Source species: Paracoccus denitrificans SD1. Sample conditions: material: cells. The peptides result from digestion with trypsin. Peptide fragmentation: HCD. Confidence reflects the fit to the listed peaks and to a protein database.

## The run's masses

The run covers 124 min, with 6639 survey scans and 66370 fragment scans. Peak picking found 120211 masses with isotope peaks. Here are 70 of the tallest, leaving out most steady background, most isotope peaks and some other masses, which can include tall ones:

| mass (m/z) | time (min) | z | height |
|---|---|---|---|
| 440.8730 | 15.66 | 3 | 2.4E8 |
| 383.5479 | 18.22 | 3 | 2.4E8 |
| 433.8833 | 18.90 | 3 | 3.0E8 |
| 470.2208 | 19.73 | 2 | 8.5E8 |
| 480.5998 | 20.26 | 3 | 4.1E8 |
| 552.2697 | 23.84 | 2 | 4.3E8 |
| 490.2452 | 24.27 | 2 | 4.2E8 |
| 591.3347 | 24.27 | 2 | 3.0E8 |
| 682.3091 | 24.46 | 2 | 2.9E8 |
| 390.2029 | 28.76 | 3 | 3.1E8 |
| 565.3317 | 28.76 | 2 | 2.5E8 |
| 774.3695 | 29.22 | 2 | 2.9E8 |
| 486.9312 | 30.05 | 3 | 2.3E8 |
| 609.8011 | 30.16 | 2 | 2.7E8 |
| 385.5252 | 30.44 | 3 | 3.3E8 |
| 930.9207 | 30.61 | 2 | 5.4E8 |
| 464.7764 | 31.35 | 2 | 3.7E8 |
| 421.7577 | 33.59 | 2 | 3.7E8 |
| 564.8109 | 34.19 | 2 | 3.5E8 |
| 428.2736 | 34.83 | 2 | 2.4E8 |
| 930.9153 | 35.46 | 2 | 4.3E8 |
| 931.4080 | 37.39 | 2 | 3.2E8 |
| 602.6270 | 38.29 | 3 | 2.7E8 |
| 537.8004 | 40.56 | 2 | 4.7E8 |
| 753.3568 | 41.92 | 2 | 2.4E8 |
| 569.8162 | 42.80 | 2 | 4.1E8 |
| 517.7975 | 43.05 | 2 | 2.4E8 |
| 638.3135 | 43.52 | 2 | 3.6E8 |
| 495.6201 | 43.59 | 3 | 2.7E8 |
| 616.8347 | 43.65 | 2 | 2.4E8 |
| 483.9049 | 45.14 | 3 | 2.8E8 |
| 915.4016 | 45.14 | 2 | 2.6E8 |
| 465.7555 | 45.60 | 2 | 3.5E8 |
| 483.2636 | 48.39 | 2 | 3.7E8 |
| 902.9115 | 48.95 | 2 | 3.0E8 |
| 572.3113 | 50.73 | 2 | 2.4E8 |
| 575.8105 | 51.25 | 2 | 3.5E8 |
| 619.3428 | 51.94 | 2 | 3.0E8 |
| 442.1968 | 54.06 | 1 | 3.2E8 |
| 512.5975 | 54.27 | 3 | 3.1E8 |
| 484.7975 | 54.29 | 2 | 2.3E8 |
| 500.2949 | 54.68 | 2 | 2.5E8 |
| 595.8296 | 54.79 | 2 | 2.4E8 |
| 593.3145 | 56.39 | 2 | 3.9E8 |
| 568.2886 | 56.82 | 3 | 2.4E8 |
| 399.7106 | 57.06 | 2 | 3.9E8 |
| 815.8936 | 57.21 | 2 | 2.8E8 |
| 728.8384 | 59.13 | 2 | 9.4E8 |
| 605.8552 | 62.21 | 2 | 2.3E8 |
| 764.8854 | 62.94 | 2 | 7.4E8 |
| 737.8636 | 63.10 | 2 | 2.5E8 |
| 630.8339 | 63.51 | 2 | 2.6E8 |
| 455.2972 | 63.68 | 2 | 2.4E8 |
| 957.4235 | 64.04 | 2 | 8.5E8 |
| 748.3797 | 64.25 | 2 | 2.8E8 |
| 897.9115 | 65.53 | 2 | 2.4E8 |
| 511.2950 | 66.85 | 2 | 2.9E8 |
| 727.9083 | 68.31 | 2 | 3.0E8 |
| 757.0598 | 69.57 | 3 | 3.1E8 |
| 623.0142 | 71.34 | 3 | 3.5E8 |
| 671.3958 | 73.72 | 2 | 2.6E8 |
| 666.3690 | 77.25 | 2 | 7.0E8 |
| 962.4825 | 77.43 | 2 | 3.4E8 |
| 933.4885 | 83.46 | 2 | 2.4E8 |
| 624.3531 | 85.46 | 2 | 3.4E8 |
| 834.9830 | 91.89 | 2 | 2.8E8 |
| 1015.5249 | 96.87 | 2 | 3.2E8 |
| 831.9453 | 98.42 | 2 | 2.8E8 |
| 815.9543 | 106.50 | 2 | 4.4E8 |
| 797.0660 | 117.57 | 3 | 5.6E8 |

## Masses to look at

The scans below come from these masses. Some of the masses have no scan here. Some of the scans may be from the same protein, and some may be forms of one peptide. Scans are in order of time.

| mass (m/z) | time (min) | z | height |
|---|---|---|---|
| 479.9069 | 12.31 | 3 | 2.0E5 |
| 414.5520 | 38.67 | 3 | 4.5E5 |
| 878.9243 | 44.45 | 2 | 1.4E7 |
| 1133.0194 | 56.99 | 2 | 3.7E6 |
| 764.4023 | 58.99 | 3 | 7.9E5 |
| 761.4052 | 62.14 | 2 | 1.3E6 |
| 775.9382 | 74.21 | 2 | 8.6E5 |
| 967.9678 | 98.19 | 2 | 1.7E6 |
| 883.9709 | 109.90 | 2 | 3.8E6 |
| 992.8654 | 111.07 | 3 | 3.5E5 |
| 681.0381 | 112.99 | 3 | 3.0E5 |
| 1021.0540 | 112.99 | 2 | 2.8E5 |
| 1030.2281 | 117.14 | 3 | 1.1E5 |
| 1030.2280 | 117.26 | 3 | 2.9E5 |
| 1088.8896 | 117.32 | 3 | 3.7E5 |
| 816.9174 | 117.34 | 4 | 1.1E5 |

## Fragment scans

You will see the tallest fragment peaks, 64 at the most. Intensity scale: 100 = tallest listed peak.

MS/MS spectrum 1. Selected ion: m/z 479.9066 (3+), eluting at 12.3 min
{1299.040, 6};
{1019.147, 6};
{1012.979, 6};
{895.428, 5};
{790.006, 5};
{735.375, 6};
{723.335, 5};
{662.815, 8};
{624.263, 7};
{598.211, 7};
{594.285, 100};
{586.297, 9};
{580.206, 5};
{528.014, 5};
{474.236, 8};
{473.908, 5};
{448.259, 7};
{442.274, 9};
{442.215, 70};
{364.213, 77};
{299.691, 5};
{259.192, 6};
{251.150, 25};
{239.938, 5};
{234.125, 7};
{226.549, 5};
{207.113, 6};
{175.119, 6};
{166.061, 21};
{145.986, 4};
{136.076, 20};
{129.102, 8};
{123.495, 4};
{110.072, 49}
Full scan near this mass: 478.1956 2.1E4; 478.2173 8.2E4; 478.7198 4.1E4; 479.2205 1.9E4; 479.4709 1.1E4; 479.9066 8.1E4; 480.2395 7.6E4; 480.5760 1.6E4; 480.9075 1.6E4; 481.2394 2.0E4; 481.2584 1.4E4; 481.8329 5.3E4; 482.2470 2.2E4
Fragment ions: none made
Candidate: no reliable match

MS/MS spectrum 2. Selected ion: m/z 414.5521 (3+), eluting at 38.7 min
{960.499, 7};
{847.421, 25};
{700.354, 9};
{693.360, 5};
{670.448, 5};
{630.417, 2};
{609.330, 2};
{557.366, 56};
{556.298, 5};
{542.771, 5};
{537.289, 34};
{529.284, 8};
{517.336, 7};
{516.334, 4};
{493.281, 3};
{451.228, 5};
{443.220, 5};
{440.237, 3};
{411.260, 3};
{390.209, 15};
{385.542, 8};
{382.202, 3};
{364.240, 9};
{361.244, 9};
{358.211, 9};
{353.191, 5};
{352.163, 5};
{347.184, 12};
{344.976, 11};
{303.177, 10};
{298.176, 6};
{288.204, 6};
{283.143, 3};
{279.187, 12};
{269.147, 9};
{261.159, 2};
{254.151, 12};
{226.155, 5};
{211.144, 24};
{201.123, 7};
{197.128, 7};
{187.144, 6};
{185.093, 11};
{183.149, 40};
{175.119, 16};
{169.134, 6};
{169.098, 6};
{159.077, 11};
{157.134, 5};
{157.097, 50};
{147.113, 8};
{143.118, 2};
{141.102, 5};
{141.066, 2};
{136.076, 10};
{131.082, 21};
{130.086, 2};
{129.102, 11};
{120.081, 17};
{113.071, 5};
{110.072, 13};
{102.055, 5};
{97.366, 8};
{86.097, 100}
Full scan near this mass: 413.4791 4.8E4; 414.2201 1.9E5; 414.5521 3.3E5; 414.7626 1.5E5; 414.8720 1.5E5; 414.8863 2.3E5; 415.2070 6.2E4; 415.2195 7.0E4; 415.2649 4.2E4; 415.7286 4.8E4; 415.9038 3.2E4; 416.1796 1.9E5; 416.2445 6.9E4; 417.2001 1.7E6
Fragment ions:
- Imm-L/I, 86.097
- Imm-H, 110.072
- Imm-F, 120.081
- Imm-Y, 136.076
- a(2), 157.097
- y(1), 175.119
- PL-CO internal, 183.149
- b(2), 185.093
- PL internal, 211.144
- a(3), 254.151
- LF internal, 261.159
- y(5)^2+, 269.147
- y(3), 303.177
- y(9)^3+, 353.191
- PLF internal, 358.211
- y(10)^3+, 385.542
- y(4), 440.237
- y(9)^2+, 529.284
- y(5), 537.289
- y(6), 700.354
- y(7), 847.421
- y(8), 960.499
Candidate: SPPLFYPHGAR
Confidence in the match: 99%
Other candidates: none in contention
Source protein: Replication restart protein PriA (priA, A1B4Z1)

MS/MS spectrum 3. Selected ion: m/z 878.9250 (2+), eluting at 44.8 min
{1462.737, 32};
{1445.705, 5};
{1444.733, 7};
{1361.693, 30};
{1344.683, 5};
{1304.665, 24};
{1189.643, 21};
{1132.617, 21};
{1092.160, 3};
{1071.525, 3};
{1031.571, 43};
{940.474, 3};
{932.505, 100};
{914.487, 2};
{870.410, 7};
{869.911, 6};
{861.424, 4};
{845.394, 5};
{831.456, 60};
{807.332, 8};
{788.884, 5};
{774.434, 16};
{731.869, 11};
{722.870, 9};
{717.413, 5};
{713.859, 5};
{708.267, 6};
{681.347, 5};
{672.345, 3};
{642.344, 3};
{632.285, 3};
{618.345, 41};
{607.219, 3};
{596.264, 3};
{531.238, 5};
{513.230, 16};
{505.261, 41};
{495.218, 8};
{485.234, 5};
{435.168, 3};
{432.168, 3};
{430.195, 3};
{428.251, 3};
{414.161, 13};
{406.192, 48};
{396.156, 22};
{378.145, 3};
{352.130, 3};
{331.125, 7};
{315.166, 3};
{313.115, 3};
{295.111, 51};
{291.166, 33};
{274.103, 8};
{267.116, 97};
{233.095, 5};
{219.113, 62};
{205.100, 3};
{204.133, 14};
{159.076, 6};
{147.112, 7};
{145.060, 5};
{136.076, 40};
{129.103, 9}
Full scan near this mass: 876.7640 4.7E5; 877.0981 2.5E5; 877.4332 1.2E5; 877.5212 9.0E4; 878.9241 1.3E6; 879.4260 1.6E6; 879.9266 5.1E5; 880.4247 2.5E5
Fragment ions: none made
Candidate: unassigned

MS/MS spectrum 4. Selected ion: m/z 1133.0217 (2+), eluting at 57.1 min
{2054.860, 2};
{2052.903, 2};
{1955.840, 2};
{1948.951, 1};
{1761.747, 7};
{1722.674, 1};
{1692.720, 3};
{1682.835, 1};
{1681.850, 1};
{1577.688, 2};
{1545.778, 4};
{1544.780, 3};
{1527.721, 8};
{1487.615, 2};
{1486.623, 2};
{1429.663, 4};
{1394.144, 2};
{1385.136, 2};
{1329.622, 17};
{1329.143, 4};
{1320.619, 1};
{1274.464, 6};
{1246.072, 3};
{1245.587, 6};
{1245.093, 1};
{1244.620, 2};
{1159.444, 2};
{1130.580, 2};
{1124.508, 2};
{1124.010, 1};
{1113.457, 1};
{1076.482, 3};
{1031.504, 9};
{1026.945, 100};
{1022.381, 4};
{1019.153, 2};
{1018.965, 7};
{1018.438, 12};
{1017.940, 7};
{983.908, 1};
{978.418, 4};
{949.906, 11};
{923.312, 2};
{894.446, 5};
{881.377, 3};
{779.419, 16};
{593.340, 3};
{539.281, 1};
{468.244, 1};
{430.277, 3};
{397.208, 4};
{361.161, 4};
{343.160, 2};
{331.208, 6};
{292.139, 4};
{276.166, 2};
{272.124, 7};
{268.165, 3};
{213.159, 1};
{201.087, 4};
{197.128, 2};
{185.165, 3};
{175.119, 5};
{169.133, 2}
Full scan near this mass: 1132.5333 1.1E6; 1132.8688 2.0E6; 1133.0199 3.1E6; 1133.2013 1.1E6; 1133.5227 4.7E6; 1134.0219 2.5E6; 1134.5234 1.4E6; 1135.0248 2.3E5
Fragment ions: none made
Candidate: unknown

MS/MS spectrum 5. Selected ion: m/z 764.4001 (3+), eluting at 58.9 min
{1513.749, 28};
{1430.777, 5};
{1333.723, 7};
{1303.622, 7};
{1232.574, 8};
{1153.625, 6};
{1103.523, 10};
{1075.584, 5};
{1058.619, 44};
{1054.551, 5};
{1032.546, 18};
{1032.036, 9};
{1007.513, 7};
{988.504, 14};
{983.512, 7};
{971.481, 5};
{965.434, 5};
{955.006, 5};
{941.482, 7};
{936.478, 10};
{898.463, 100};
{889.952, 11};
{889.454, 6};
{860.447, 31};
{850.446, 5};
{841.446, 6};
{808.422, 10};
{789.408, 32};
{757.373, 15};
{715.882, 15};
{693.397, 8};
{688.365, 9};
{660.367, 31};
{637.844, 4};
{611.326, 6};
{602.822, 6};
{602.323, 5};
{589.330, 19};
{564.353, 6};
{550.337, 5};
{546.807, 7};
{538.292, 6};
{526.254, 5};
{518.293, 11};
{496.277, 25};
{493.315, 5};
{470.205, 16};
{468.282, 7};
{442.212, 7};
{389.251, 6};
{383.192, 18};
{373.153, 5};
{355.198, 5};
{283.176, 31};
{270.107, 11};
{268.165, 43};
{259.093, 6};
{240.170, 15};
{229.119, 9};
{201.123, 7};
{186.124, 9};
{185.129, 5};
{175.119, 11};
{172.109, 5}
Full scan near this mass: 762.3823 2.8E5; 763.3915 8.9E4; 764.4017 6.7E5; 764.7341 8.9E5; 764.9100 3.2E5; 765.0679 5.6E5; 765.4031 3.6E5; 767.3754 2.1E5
Fragment ions:
- y(1), 175.119
- LA internal, 185.129
- y(3)-H2O^2+, 186.124
- a(2), 201.123
- b(2), 229.119
- PGL internal, 268.165
- DPG internal, 270.107
- PGK internal, 283.176
- a(4), 355.198
- b(4), 383.192
- y(3), 389.251
- a(5), 468.282
- PGKPL internal, 493.315
- b(5), 496.277
- y(4), 518.293
- PLAED internal, 526.254
- PGLPGK internal, 550.337
- PGKPLA internal, 564.353
- y(5), 589.330
- y(6), 660.367
- y(20)^3+, 688.365
- y(14)^2+, 757.373
- y(7), 789.408
- y(8), 860.447
- y(17)-H2O^2+, 889.454
- y(17)-NH3^2+, 889.952
- y(17)^2+, 898.463
- y(18)^2+, 955.006
- y(9)-NH3, 971.481
- y(19)^2+, 983.512
- y(9), 988.504
- y(20)^2+, 1032.036
- y(20)^2+ isotope, 1032.546
- y(10), 1103.523
- y(11), 1232.574
- y(12), 1303.622
- y(14), 1513.749
Candidate: LDPGLPGKPLAEDQAEAAETLR
Confidence in the match: 99%
Other candidates: none in contention
Source protein: Replication restart protein PriA (priA, A1B4Z1)

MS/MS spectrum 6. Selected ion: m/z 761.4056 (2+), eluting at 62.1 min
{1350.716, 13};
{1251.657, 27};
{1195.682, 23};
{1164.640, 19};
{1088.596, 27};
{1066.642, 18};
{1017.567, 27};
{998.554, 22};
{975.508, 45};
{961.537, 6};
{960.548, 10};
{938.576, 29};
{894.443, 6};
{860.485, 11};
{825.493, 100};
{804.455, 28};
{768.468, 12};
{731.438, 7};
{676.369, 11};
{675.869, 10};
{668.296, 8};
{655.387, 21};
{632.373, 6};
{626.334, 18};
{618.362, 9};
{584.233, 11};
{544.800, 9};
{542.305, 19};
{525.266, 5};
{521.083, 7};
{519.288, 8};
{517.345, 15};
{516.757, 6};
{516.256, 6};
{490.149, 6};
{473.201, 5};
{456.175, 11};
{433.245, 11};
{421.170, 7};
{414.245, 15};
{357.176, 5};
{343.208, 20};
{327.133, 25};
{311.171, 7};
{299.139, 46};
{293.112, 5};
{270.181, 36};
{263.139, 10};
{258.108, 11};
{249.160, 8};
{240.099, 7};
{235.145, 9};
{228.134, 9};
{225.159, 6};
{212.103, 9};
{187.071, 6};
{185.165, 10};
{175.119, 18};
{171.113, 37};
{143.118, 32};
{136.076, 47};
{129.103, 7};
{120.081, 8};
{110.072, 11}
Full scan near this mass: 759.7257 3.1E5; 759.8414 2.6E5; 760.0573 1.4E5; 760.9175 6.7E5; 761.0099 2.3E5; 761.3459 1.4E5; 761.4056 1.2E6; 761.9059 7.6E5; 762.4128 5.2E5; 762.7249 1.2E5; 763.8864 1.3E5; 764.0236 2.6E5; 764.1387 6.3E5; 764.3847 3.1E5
Fragment ions:
- Imm-Y, 136.076
- y(1), 175.119
- a(2), 299.139
- b(2), 327.133
- y(3), 343.208
- y(4), 414.245
- YEQ internal, 421.170
- b(3), 456.175
- y(5), 542.305
- b(4), 584.233
- y(6), 655.387
- y(7), 768.468
- y(8), 825.493
- y(9), 938.576
- y(10), 1066.642
- y(11), 1195.682
Candidate: YYEQIGLLQAPAR
Confidence in the match: 99%
Other candidates: none in contention
Source protein: Transcriptional regulator, MerR family (Pden_0211, A1AYI1)

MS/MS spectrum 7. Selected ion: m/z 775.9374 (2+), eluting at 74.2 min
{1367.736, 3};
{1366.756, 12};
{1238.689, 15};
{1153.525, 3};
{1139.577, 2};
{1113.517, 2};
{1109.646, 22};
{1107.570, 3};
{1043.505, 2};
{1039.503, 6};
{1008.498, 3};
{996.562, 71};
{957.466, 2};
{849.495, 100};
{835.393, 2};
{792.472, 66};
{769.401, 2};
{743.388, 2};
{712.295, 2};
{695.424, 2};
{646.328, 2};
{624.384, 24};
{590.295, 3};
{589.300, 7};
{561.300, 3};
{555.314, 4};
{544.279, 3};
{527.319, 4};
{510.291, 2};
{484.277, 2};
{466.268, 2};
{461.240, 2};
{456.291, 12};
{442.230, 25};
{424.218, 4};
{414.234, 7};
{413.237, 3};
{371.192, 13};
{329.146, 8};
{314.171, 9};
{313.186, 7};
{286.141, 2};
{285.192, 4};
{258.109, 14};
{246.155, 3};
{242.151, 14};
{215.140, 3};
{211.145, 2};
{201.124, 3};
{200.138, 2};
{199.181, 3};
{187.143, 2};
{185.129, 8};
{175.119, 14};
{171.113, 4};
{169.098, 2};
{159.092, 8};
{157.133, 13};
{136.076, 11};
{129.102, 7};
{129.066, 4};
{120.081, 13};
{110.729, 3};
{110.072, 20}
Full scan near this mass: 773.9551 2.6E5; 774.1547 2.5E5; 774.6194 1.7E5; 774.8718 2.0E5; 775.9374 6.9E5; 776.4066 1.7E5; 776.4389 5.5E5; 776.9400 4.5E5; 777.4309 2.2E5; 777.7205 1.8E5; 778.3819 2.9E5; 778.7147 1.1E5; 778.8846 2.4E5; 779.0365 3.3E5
Fragment ions:
- Imm-F, 120.081
- GA internal, 129.066
- a(2), 157.133
- PA internal, 169.098
- IG internal, 171.113
- y(1), 175.119
- b(2), 185.129
- PI internal, 211.145
- b(3), 242.151
- y(2), 246.155
- GAE internal, 258.109
- a(4), 285.192
- b(4), 313.186
- AEL internal, 314.171
- IGAE internal, 371.192
- a(5), 414.234
- b(5)-H2O, 424.218
- b(5), 442.230
- y(4), 456.291
- AELF internal, 461.240
- a(6), 527.319
- b(6), 555.314
- y(6), 624.384
- y(7), 695.424
- y(8), 792.472
- y(9), 849.495
- y(10), 996.562
- y(11), 1109.646
- y(12), 1238.689
- y(14), 1366.756
Candidate: AIGAELFGPAPAPIAR
Confidence in the match: 99%
Other candidates: none in contention
Source protein: Replication restart protein PriA (priA, A1B4Z1)

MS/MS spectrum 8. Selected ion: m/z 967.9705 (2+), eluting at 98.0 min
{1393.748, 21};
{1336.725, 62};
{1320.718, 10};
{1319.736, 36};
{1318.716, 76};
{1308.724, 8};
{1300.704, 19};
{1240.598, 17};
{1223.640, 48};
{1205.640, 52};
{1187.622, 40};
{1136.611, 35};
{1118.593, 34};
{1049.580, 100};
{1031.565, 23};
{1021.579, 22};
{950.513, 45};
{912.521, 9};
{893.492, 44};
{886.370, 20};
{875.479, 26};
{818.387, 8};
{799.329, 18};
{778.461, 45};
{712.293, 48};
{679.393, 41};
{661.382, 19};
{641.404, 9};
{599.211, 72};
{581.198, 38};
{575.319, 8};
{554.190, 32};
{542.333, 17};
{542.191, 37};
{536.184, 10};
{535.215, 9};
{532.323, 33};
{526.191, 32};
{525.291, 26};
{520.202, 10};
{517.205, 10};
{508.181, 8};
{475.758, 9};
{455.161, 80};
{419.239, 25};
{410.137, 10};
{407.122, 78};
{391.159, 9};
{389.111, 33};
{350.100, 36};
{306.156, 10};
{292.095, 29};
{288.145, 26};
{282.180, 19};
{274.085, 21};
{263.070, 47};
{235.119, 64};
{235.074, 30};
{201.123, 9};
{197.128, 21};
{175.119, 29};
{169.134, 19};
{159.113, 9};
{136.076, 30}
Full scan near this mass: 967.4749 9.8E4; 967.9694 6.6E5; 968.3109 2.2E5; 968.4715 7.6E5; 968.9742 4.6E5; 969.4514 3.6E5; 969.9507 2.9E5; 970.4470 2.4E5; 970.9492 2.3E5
Fragment ions: none made
Candidate: unknown

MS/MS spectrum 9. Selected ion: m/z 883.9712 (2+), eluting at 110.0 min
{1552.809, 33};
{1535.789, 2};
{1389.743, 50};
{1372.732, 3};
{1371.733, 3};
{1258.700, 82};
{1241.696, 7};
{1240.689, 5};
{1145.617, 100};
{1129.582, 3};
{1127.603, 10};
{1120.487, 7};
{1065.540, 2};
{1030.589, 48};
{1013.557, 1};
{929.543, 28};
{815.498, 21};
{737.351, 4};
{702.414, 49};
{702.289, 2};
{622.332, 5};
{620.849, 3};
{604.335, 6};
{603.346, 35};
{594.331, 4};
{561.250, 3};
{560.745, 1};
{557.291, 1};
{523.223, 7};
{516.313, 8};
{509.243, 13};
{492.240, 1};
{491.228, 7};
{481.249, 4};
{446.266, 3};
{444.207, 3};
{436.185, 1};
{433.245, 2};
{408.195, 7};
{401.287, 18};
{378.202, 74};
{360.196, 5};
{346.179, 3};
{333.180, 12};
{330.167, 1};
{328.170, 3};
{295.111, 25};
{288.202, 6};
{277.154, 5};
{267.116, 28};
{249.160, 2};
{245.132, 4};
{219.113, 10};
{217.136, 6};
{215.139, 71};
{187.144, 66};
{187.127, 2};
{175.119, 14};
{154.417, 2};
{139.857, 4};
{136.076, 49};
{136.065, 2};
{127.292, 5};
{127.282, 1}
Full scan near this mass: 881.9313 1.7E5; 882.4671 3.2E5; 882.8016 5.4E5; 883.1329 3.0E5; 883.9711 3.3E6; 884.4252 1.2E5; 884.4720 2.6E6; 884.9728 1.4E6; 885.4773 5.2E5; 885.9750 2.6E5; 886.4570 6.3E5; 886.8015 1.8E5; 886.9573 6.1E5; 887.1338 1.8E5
Fragment ions:
- Imm-Y, 136.076
- y(1), 175.119
- a(2), 187.144
- b(2), 215.139
- ML-CO internal, 217.136
- ML internal, 245.132
- LY-CO internal, 249.160
- YM-CO internal, 267.116
- LY internal, 277.154
- y(2), 288.202
- YM internal, 295.111
- LDT internal, 330.167
- b(3)-H2O, 360.196
- b(3), 378.202
- y(3), 401.287
- LYM internal, 408.195
- LDTN internal, 444.207
- a(4), 481.249
- b(4)-H2O, 491.228
- b(4), 509.243
- y(4), 516.313
- YMLD internal, 523.223
- a(5), 594.331
- y(5), 603.346
- y(11)-H2O^2+, 620.849
- b(5), 622.332
- y(6), 702.414
- b(6), 737.351
- y(7), 815.498
- y(8), 929.543
- y(9)-NH3, 1013.557
- y(9), 1030.589
- y(10)-H2O, 1127.603
- y(10), 1145.617
- y(11)-H2O, 1240.689
- y(11)-H2O isotope, 1241.696
- y(11), 1258.700
- y(12)-H2O, 1371.733
- y(12)-H2O isotope, 1372.732
- y(12), 1389.743
- y(13)-NH3, 1535.789
- y(13), 1552.809
Candidate: TLYMLDTNIVSDLLR
Confidence in the match: 99%
Other candidates: none in contention
Source protein: Ribonuclease VapC (vapC, A1AZA1)

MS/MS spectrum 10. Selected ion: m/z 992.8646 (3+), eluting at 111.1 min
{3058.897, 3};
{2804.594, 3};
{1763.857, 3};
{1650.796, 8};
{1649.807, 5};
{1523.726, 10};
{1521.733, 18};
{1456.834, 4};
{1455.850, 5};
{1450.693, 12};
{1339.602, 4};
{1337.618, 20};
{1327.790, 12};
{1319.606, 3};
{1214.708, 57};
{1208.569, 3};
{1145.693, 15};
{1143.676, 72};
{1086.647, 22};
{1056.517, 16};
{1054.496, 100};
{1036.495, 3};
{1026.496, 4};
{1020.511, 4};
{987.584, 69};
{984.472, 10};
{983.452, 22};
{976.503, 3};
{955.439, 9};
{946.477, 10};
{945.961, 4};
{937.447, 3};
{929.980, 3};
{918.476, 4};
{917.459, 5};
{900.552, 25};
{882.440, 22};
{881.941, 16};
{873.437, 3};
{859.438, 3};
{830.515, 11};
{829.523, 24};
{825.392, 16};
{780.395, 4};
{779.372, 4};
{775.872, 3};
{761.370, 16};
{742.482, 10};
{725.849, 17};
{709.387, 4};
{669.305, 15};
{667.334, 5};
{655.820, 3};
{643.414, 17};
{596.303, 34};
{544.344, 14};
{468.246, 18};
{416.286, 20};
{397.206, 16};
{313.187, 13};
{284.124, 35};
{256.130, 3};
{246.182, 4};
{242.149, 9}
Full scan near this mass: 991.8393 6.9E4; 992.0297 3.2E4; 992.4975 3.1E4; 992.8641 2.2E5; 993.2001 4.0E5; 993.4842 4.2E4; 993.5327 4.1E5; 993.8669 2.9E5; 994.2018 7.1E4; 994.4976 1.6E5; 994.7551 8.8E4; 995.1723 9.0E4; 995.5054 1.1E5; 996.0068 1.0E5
Fragment ions:
- QL internal, 242.149
- y(2), 246.182
- PGE internal, 284.124
- LAQ internal, 313.187
- PGEL internal, 397.206
- y(4), 416.286
- PGELA internal, 468.246
- y(5), 544.344
- PGELAQ internal, 596.303
- y(6), 643.414
- b(14)^2+, 669.305
- b(15)^2+, 725.849
- y(7), 742.482
- b(16)^2+, 761.370
- b(8), 779.372
- b(17)^2+, 825.392
- y(8), 829.523
- b(18)-NH3^2+, 873.437
- b(18)^2+, 881.941
- b(18)^2+ isotope, 882.440
- y(9), 900.552
- b(19)^2+, 917.459
- b(20)-NH3^2+, 937.447
- b(20)^2+, 945.961
- b(10), 983.452
- y(10), 987.584
- a(11), 1026.496
- b(11)-H2O, 1036.495
- b(11), 1054.496
- y(11), 1086.647
- y(12), 1143.676
- b(13), 1208.569
- y(13), 1214.708
- b(14)-H2O, 1319.606
- y(14), 1327.790
- b(14), 1337.618
- b(15), 1450.693
- y(15), 1455.850
- b(16), 1521.733
- b(17), 1649.807
Candidate: VIEDHGGAGFAPGELAQLAGVSASVVQGLVK
Confidence in the match: 99%
Other candidates: none in contention
Source protein: Replication restart protein PriA (priA, A1B4Z1)

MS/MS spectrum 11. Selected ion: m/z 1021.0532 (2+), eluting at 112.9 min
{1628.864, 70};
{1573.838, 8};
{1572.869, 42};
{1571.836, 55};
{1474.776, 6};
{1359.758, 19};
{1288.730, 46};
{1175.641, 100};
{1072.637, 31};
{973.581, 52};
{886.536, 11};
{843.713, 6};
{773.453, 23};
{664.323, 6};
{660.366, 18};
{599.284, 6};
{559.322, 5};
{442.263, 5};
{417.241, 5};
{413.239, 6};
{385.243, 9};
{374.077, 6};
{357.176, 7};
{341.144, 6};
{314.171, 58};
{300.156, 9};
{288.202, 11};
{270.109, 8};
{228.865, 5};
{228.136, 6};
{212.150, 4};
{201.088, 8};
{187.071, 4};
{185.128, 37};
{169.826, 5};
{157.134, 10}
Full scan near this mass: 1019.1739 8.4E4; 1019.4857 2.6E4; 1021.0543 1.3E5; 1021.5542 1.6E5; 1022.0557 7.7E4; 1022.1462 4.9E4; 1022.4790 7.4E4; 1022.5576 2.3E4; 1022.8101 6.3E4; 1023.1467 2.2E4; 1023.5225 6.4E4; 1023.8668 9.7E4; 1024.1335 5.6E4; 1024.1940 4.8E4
Fragment ions:
- a(2), 157.134
- b(2), 185.128
- DA internal, 187.071
- AE internal, 201.088
- GPD internal, 270.109
- y(2), 288.202
- AEV internal, 300.156
- b(3), 314.171
- GPDA internal, 341.144
- AEVG internal, 357.176
- a(4), 385.243
- b(4), 413.239
- y(3), 417.241
- y(5), 559.322
- PDAICV internal, 599.284
- y(6), 660.366
- b(7)-H2O, 664.323
- y(7), 773.453
- y(8), 886.536
- y(9), 973.581
- y(10), 1072.637
- y(11), 1175.641
- y(12), 1288.730
- y(13), 1359.758
- y(14), 1474.776
- y(15), 1571.836
- y(16), 1628.864
Candidate: IAEVGPDAICVSIITAAELR
Confidence in the match: 90%
Other candidates: none in contention
Source protein: Ribonuclease VapC (vapC, A1AZA1)

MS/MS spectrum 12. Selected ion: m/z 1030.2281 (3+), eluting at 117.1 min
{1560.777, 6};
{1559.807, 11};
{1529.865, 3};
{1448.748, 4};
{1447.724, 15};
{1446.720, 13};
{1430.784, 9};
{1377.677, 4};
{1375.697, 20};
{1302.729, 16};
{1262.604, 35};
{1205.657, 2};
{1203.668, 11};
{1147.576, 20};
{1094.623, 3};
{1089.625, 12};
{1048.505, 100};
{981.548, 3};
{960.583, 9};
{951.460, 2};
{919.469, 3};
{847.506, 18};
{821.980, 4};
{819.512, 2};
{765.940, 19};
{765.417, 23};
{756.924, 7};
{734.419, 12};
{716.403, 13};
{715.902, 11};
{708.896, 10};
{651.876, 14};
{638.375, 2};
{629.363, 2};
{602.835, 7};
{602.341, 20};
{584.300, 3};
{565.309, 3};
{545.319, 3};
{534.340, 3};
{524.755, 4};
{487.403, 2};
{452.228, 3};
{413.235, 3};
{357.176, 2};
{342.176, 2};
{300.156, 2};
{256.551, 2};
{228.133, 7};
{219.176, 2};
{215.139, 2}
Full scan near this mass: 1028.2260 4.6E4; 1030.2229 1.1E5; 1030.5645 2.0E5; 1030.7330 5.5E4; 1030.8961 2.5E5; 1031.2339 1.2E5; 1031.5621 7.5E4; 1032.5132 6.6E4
Fragment ions:
- VQ internal, 228.133
- VEA internal, 300.156
- NVQ internal, 342.176
- LEN internal, 357.176
- y(10)^2+, 524.755
- b(5), 534.340
- b(10)^2+, 545.319
- y(5), 565.309
- b(11)^2+, 602.341
- b(12)^2+, 651.876
- b(13)^2+, 715.902
- b(7)-H2O, 716.403
- b(7), 734.419
- b(14)-NH3^2+, 756.924
- a(8), 819.512
- b(15)^2+, 821.980
- b(8), 847.506
- y(9), 951.460
- b(9), 960.583
- y(10), 1048.505
- b(10), 1089.625
- y(11), 1147.576
- b(11), 1203.668
- y(12), 1262.604
- b(12), 1302.729
- y(13), 1375.697
- b(13), 1430.784
- y(14), 1446.720
- y(14) isotope, 1447.724
- b(14), 1529.865
- y(15), 1559.807
Candidate: LLAHVEAILENVQVLALDVPADAEYGGIR
Confidence in the match: 99%
Other candidates: none in contention
Source protein: Ribonuclease VapC (vapC, A1AZA1)

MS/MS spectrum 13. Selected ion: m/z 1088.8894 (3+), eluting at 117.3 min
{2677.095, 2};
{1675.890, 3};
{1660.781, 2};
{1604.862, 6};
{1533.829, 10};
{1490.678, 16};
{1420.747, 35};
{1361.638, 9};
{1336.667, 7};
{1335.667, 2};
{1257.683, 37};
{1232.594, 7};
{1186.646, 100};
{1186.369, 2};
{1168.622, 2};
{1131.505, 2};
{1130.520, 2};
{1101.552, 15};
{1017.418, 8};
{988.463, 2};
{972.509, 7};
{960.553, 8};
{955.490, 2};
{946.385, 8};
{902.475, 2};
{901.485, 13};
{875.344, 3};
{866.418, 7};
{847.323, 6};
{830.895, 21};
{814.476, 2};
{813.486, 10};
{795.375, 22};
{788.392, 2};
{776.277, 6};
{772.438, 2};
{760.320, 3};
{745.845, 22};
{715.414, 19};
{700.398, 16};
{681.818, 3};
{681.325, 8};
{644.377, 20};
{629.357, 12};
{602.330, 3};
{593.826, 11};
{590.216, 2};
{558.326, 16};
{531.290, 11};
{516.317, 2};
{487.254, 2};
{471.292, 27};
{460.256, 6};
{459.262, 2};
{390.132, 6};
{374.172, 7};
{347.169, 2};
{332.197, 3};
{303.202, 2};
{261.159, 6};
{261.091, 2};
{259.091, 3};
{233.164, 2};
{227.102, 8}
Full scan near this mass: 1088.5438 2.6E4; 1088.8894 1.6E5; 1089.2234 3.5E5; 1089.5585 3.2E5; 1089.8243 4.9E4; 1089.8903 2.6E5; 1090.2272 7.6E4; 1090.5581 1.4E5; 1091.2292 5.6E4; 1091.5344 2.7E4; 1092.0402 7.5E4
Fragment ions:
- PE internal, 227.102
- a(2), 233.164
- EE internal, 259.091
- EM internal, 261.091
- b(2), 261.159
- y(3), 303.202
- b(3), 332.197
- FAQ internal, 347.169
- PEF internal, 374.172
- EME internal, 390.132
- b(4), 460.256
- y(5), 471.292
- PEFI internal, 487.254
- b(5), 531.290
- y(6), 558.326
- y(12)^2+, 593.826
- y(7), 629.357
- b(6), 644.377
- y(8), 700.398
- b(7), 715.414
- b(8), 772.438
- y(9), 813.486
- b(9), 901.485
- b(10)-NH3, 955.490
- y(10), 960.553
- b(10), 972.509
- b(11), 1101.552
- y(12)-H2O, 1168.622
- y(12), 1186.646
- b(12), 1232.594
- y(13), 1257.683
- b(13), 1361.638
- y(14), 1420.747
- b(14), 1490.678
- y(15), 1533.829
- y(16), 1604.862
- b(16), 1660.781
- y(17), 1675.890
Candidate: LFAQALAGEAEMEEVAALYAPEFIAASPAGVK
Confidence in the match: 99%
Other candidates: none in contention
Source protein: Nuclear transport factor 2 family protein (Pden_2313, A1B4G0)

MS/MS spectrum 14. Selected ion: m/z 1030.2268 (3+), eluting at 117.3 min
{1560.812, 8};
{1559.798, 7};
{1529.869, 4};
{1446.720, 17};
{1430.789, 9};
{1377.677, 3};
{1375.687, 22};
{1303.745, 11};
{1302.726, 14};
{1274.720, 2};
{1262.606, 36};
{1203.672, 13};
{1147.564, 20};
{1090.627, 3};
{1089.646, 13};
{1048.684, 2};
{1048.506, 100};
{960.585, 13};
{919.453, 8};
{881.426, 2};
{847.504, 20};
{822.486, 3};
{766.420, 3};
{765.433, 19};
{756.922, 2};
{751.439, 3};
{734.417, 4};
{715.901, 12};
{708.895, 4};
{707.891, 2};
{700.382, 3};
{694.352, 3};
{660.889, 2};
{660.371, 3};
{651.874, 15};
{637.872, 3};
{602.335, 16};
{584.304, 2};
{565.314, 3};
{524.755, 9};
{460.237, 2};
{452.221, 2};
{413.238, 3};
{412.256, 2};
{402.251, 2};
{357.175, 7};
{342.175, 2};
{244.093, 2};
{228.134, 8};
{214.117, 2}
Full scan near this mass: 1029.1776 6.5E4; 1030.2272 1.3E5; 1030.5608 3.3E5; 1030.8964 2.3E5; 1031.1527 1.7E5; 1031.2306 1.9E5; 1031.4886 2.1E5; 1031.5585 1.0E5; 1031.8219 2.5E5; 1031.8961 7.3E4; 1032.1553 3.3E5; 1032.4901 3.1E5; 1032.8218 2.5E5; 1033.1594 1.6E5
The same precursor as scan 12 and at about the same time. Recurring here: scan 12's y(5), y(10), y(10)^2+, y(11), y(12), y(13), y(14) and y(15).
Fragment ions:
- NV internal, 214.117
- VQ internal, 228.134
- EN internal, 244.093
- NVQ internal, 342.175
- LEN internal, 357.175
- y(4), 402.251
- QVLA internal, 412.256
- VEAI internal, 413.238
- y(10)^2+, 524.755
- y(5), 565.314
- b(11)^2+, 602.335
- b(12)^2+, 651.874
- y(6), 694.352
- b(13)^2+, 715.901
- b(7), 734.417
- b(14)-NH3^2+, 756.922
- b(14)^2+, 765.433
- b(8), 847.504
- b(9), 960.585
- y(10), 1048.506
- b(10), 1089.646
- y(11), 1147.564
- b(11), 1203.672
- y(12), 1262.606
- b(12), 1302.726
- y(13), 1375.687
- b(13), 1430.789
- y(14), 1446.720
- b(14), 1529.869
- y(15), 1559.798
- y(15) isotope, 1560.812
Candidate: LLAHVEAILENVQVLALDVPADAEYGGIR
Confidence in the match: 99%
Other candidates: none in contention
Source protein: Ribonuclease VapC (vapC, A1AZA1)

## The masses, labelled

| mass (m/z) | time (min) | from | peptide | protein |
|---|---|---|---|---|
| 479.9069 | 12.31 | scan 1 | not assigned | - |
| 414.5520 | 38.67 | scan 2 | SPPLFYPHGAR | priA |
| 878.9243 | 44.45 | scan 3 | not assigned | - |
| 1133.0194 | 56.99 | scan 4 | not assigned | - |
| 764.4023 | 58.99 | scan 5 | LDPGLPGKPLAEDQAEAAETLR | priA |
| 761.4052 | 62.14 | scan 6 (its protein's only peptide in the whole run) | YYEQIGLLQAPAR | Transcriptional regulator, MerR family (A1AYI1) (rests on one peptide) |
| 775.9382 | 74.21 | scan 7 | AIGAELFGPAPAPIAR | priA |
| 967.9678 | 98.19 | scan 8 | not assigned | - |
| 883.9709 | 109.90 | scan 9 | TLYMLDTNIVSDLLR | vapC |
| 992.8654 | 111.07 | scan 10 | VIEDHGGAGFAPGELAQLAGVSASVVQGLVK | priA |
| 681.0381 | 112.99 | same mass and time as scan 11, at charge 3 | IAEVGPDAICVSIITAAELR | vapC |
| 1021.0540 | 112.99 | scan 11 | IAEVGPDAICVSIITAAELR | vapC |
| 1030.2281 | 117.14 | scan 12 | LLAHVEAILENVQVLALDVPADAEYGGIR | vapC |
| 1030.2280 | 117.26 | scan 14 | LLAHVEAILENVQVLALDVPADAEYGGIR | vapC |
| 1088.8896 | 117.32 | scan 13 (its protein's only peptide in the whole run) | LFAQALAGEAEMEEVAALYAPEFIAASPAGVK | Nuclear transport factor 2 family protein (A1B4G0) (rests on one peptide) |
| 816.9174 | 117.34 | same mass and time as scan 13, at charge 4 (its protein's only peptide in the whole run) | LFAQALAGEAEMEEVAALYAPEFIAASPAGVK | Nuclear transport factor 2 family protein (A1B4G0) (rests on one peptide) |

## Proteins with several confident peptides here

- Scans 2, 5, 7 and 10: 4 peptides of Replication restart protein PriA (priA, A1B4Z1). These scans cover residues 2-12, 139-169, 187-208 and 669-684 of its 733 residues.
- Scans 9, 11, 12 and 14: 3 peptides of Ribonuclease VapC (vapC, A1AZA1). These scans cover residues 2-16, 26-45 and 56-84 of its 133 residues.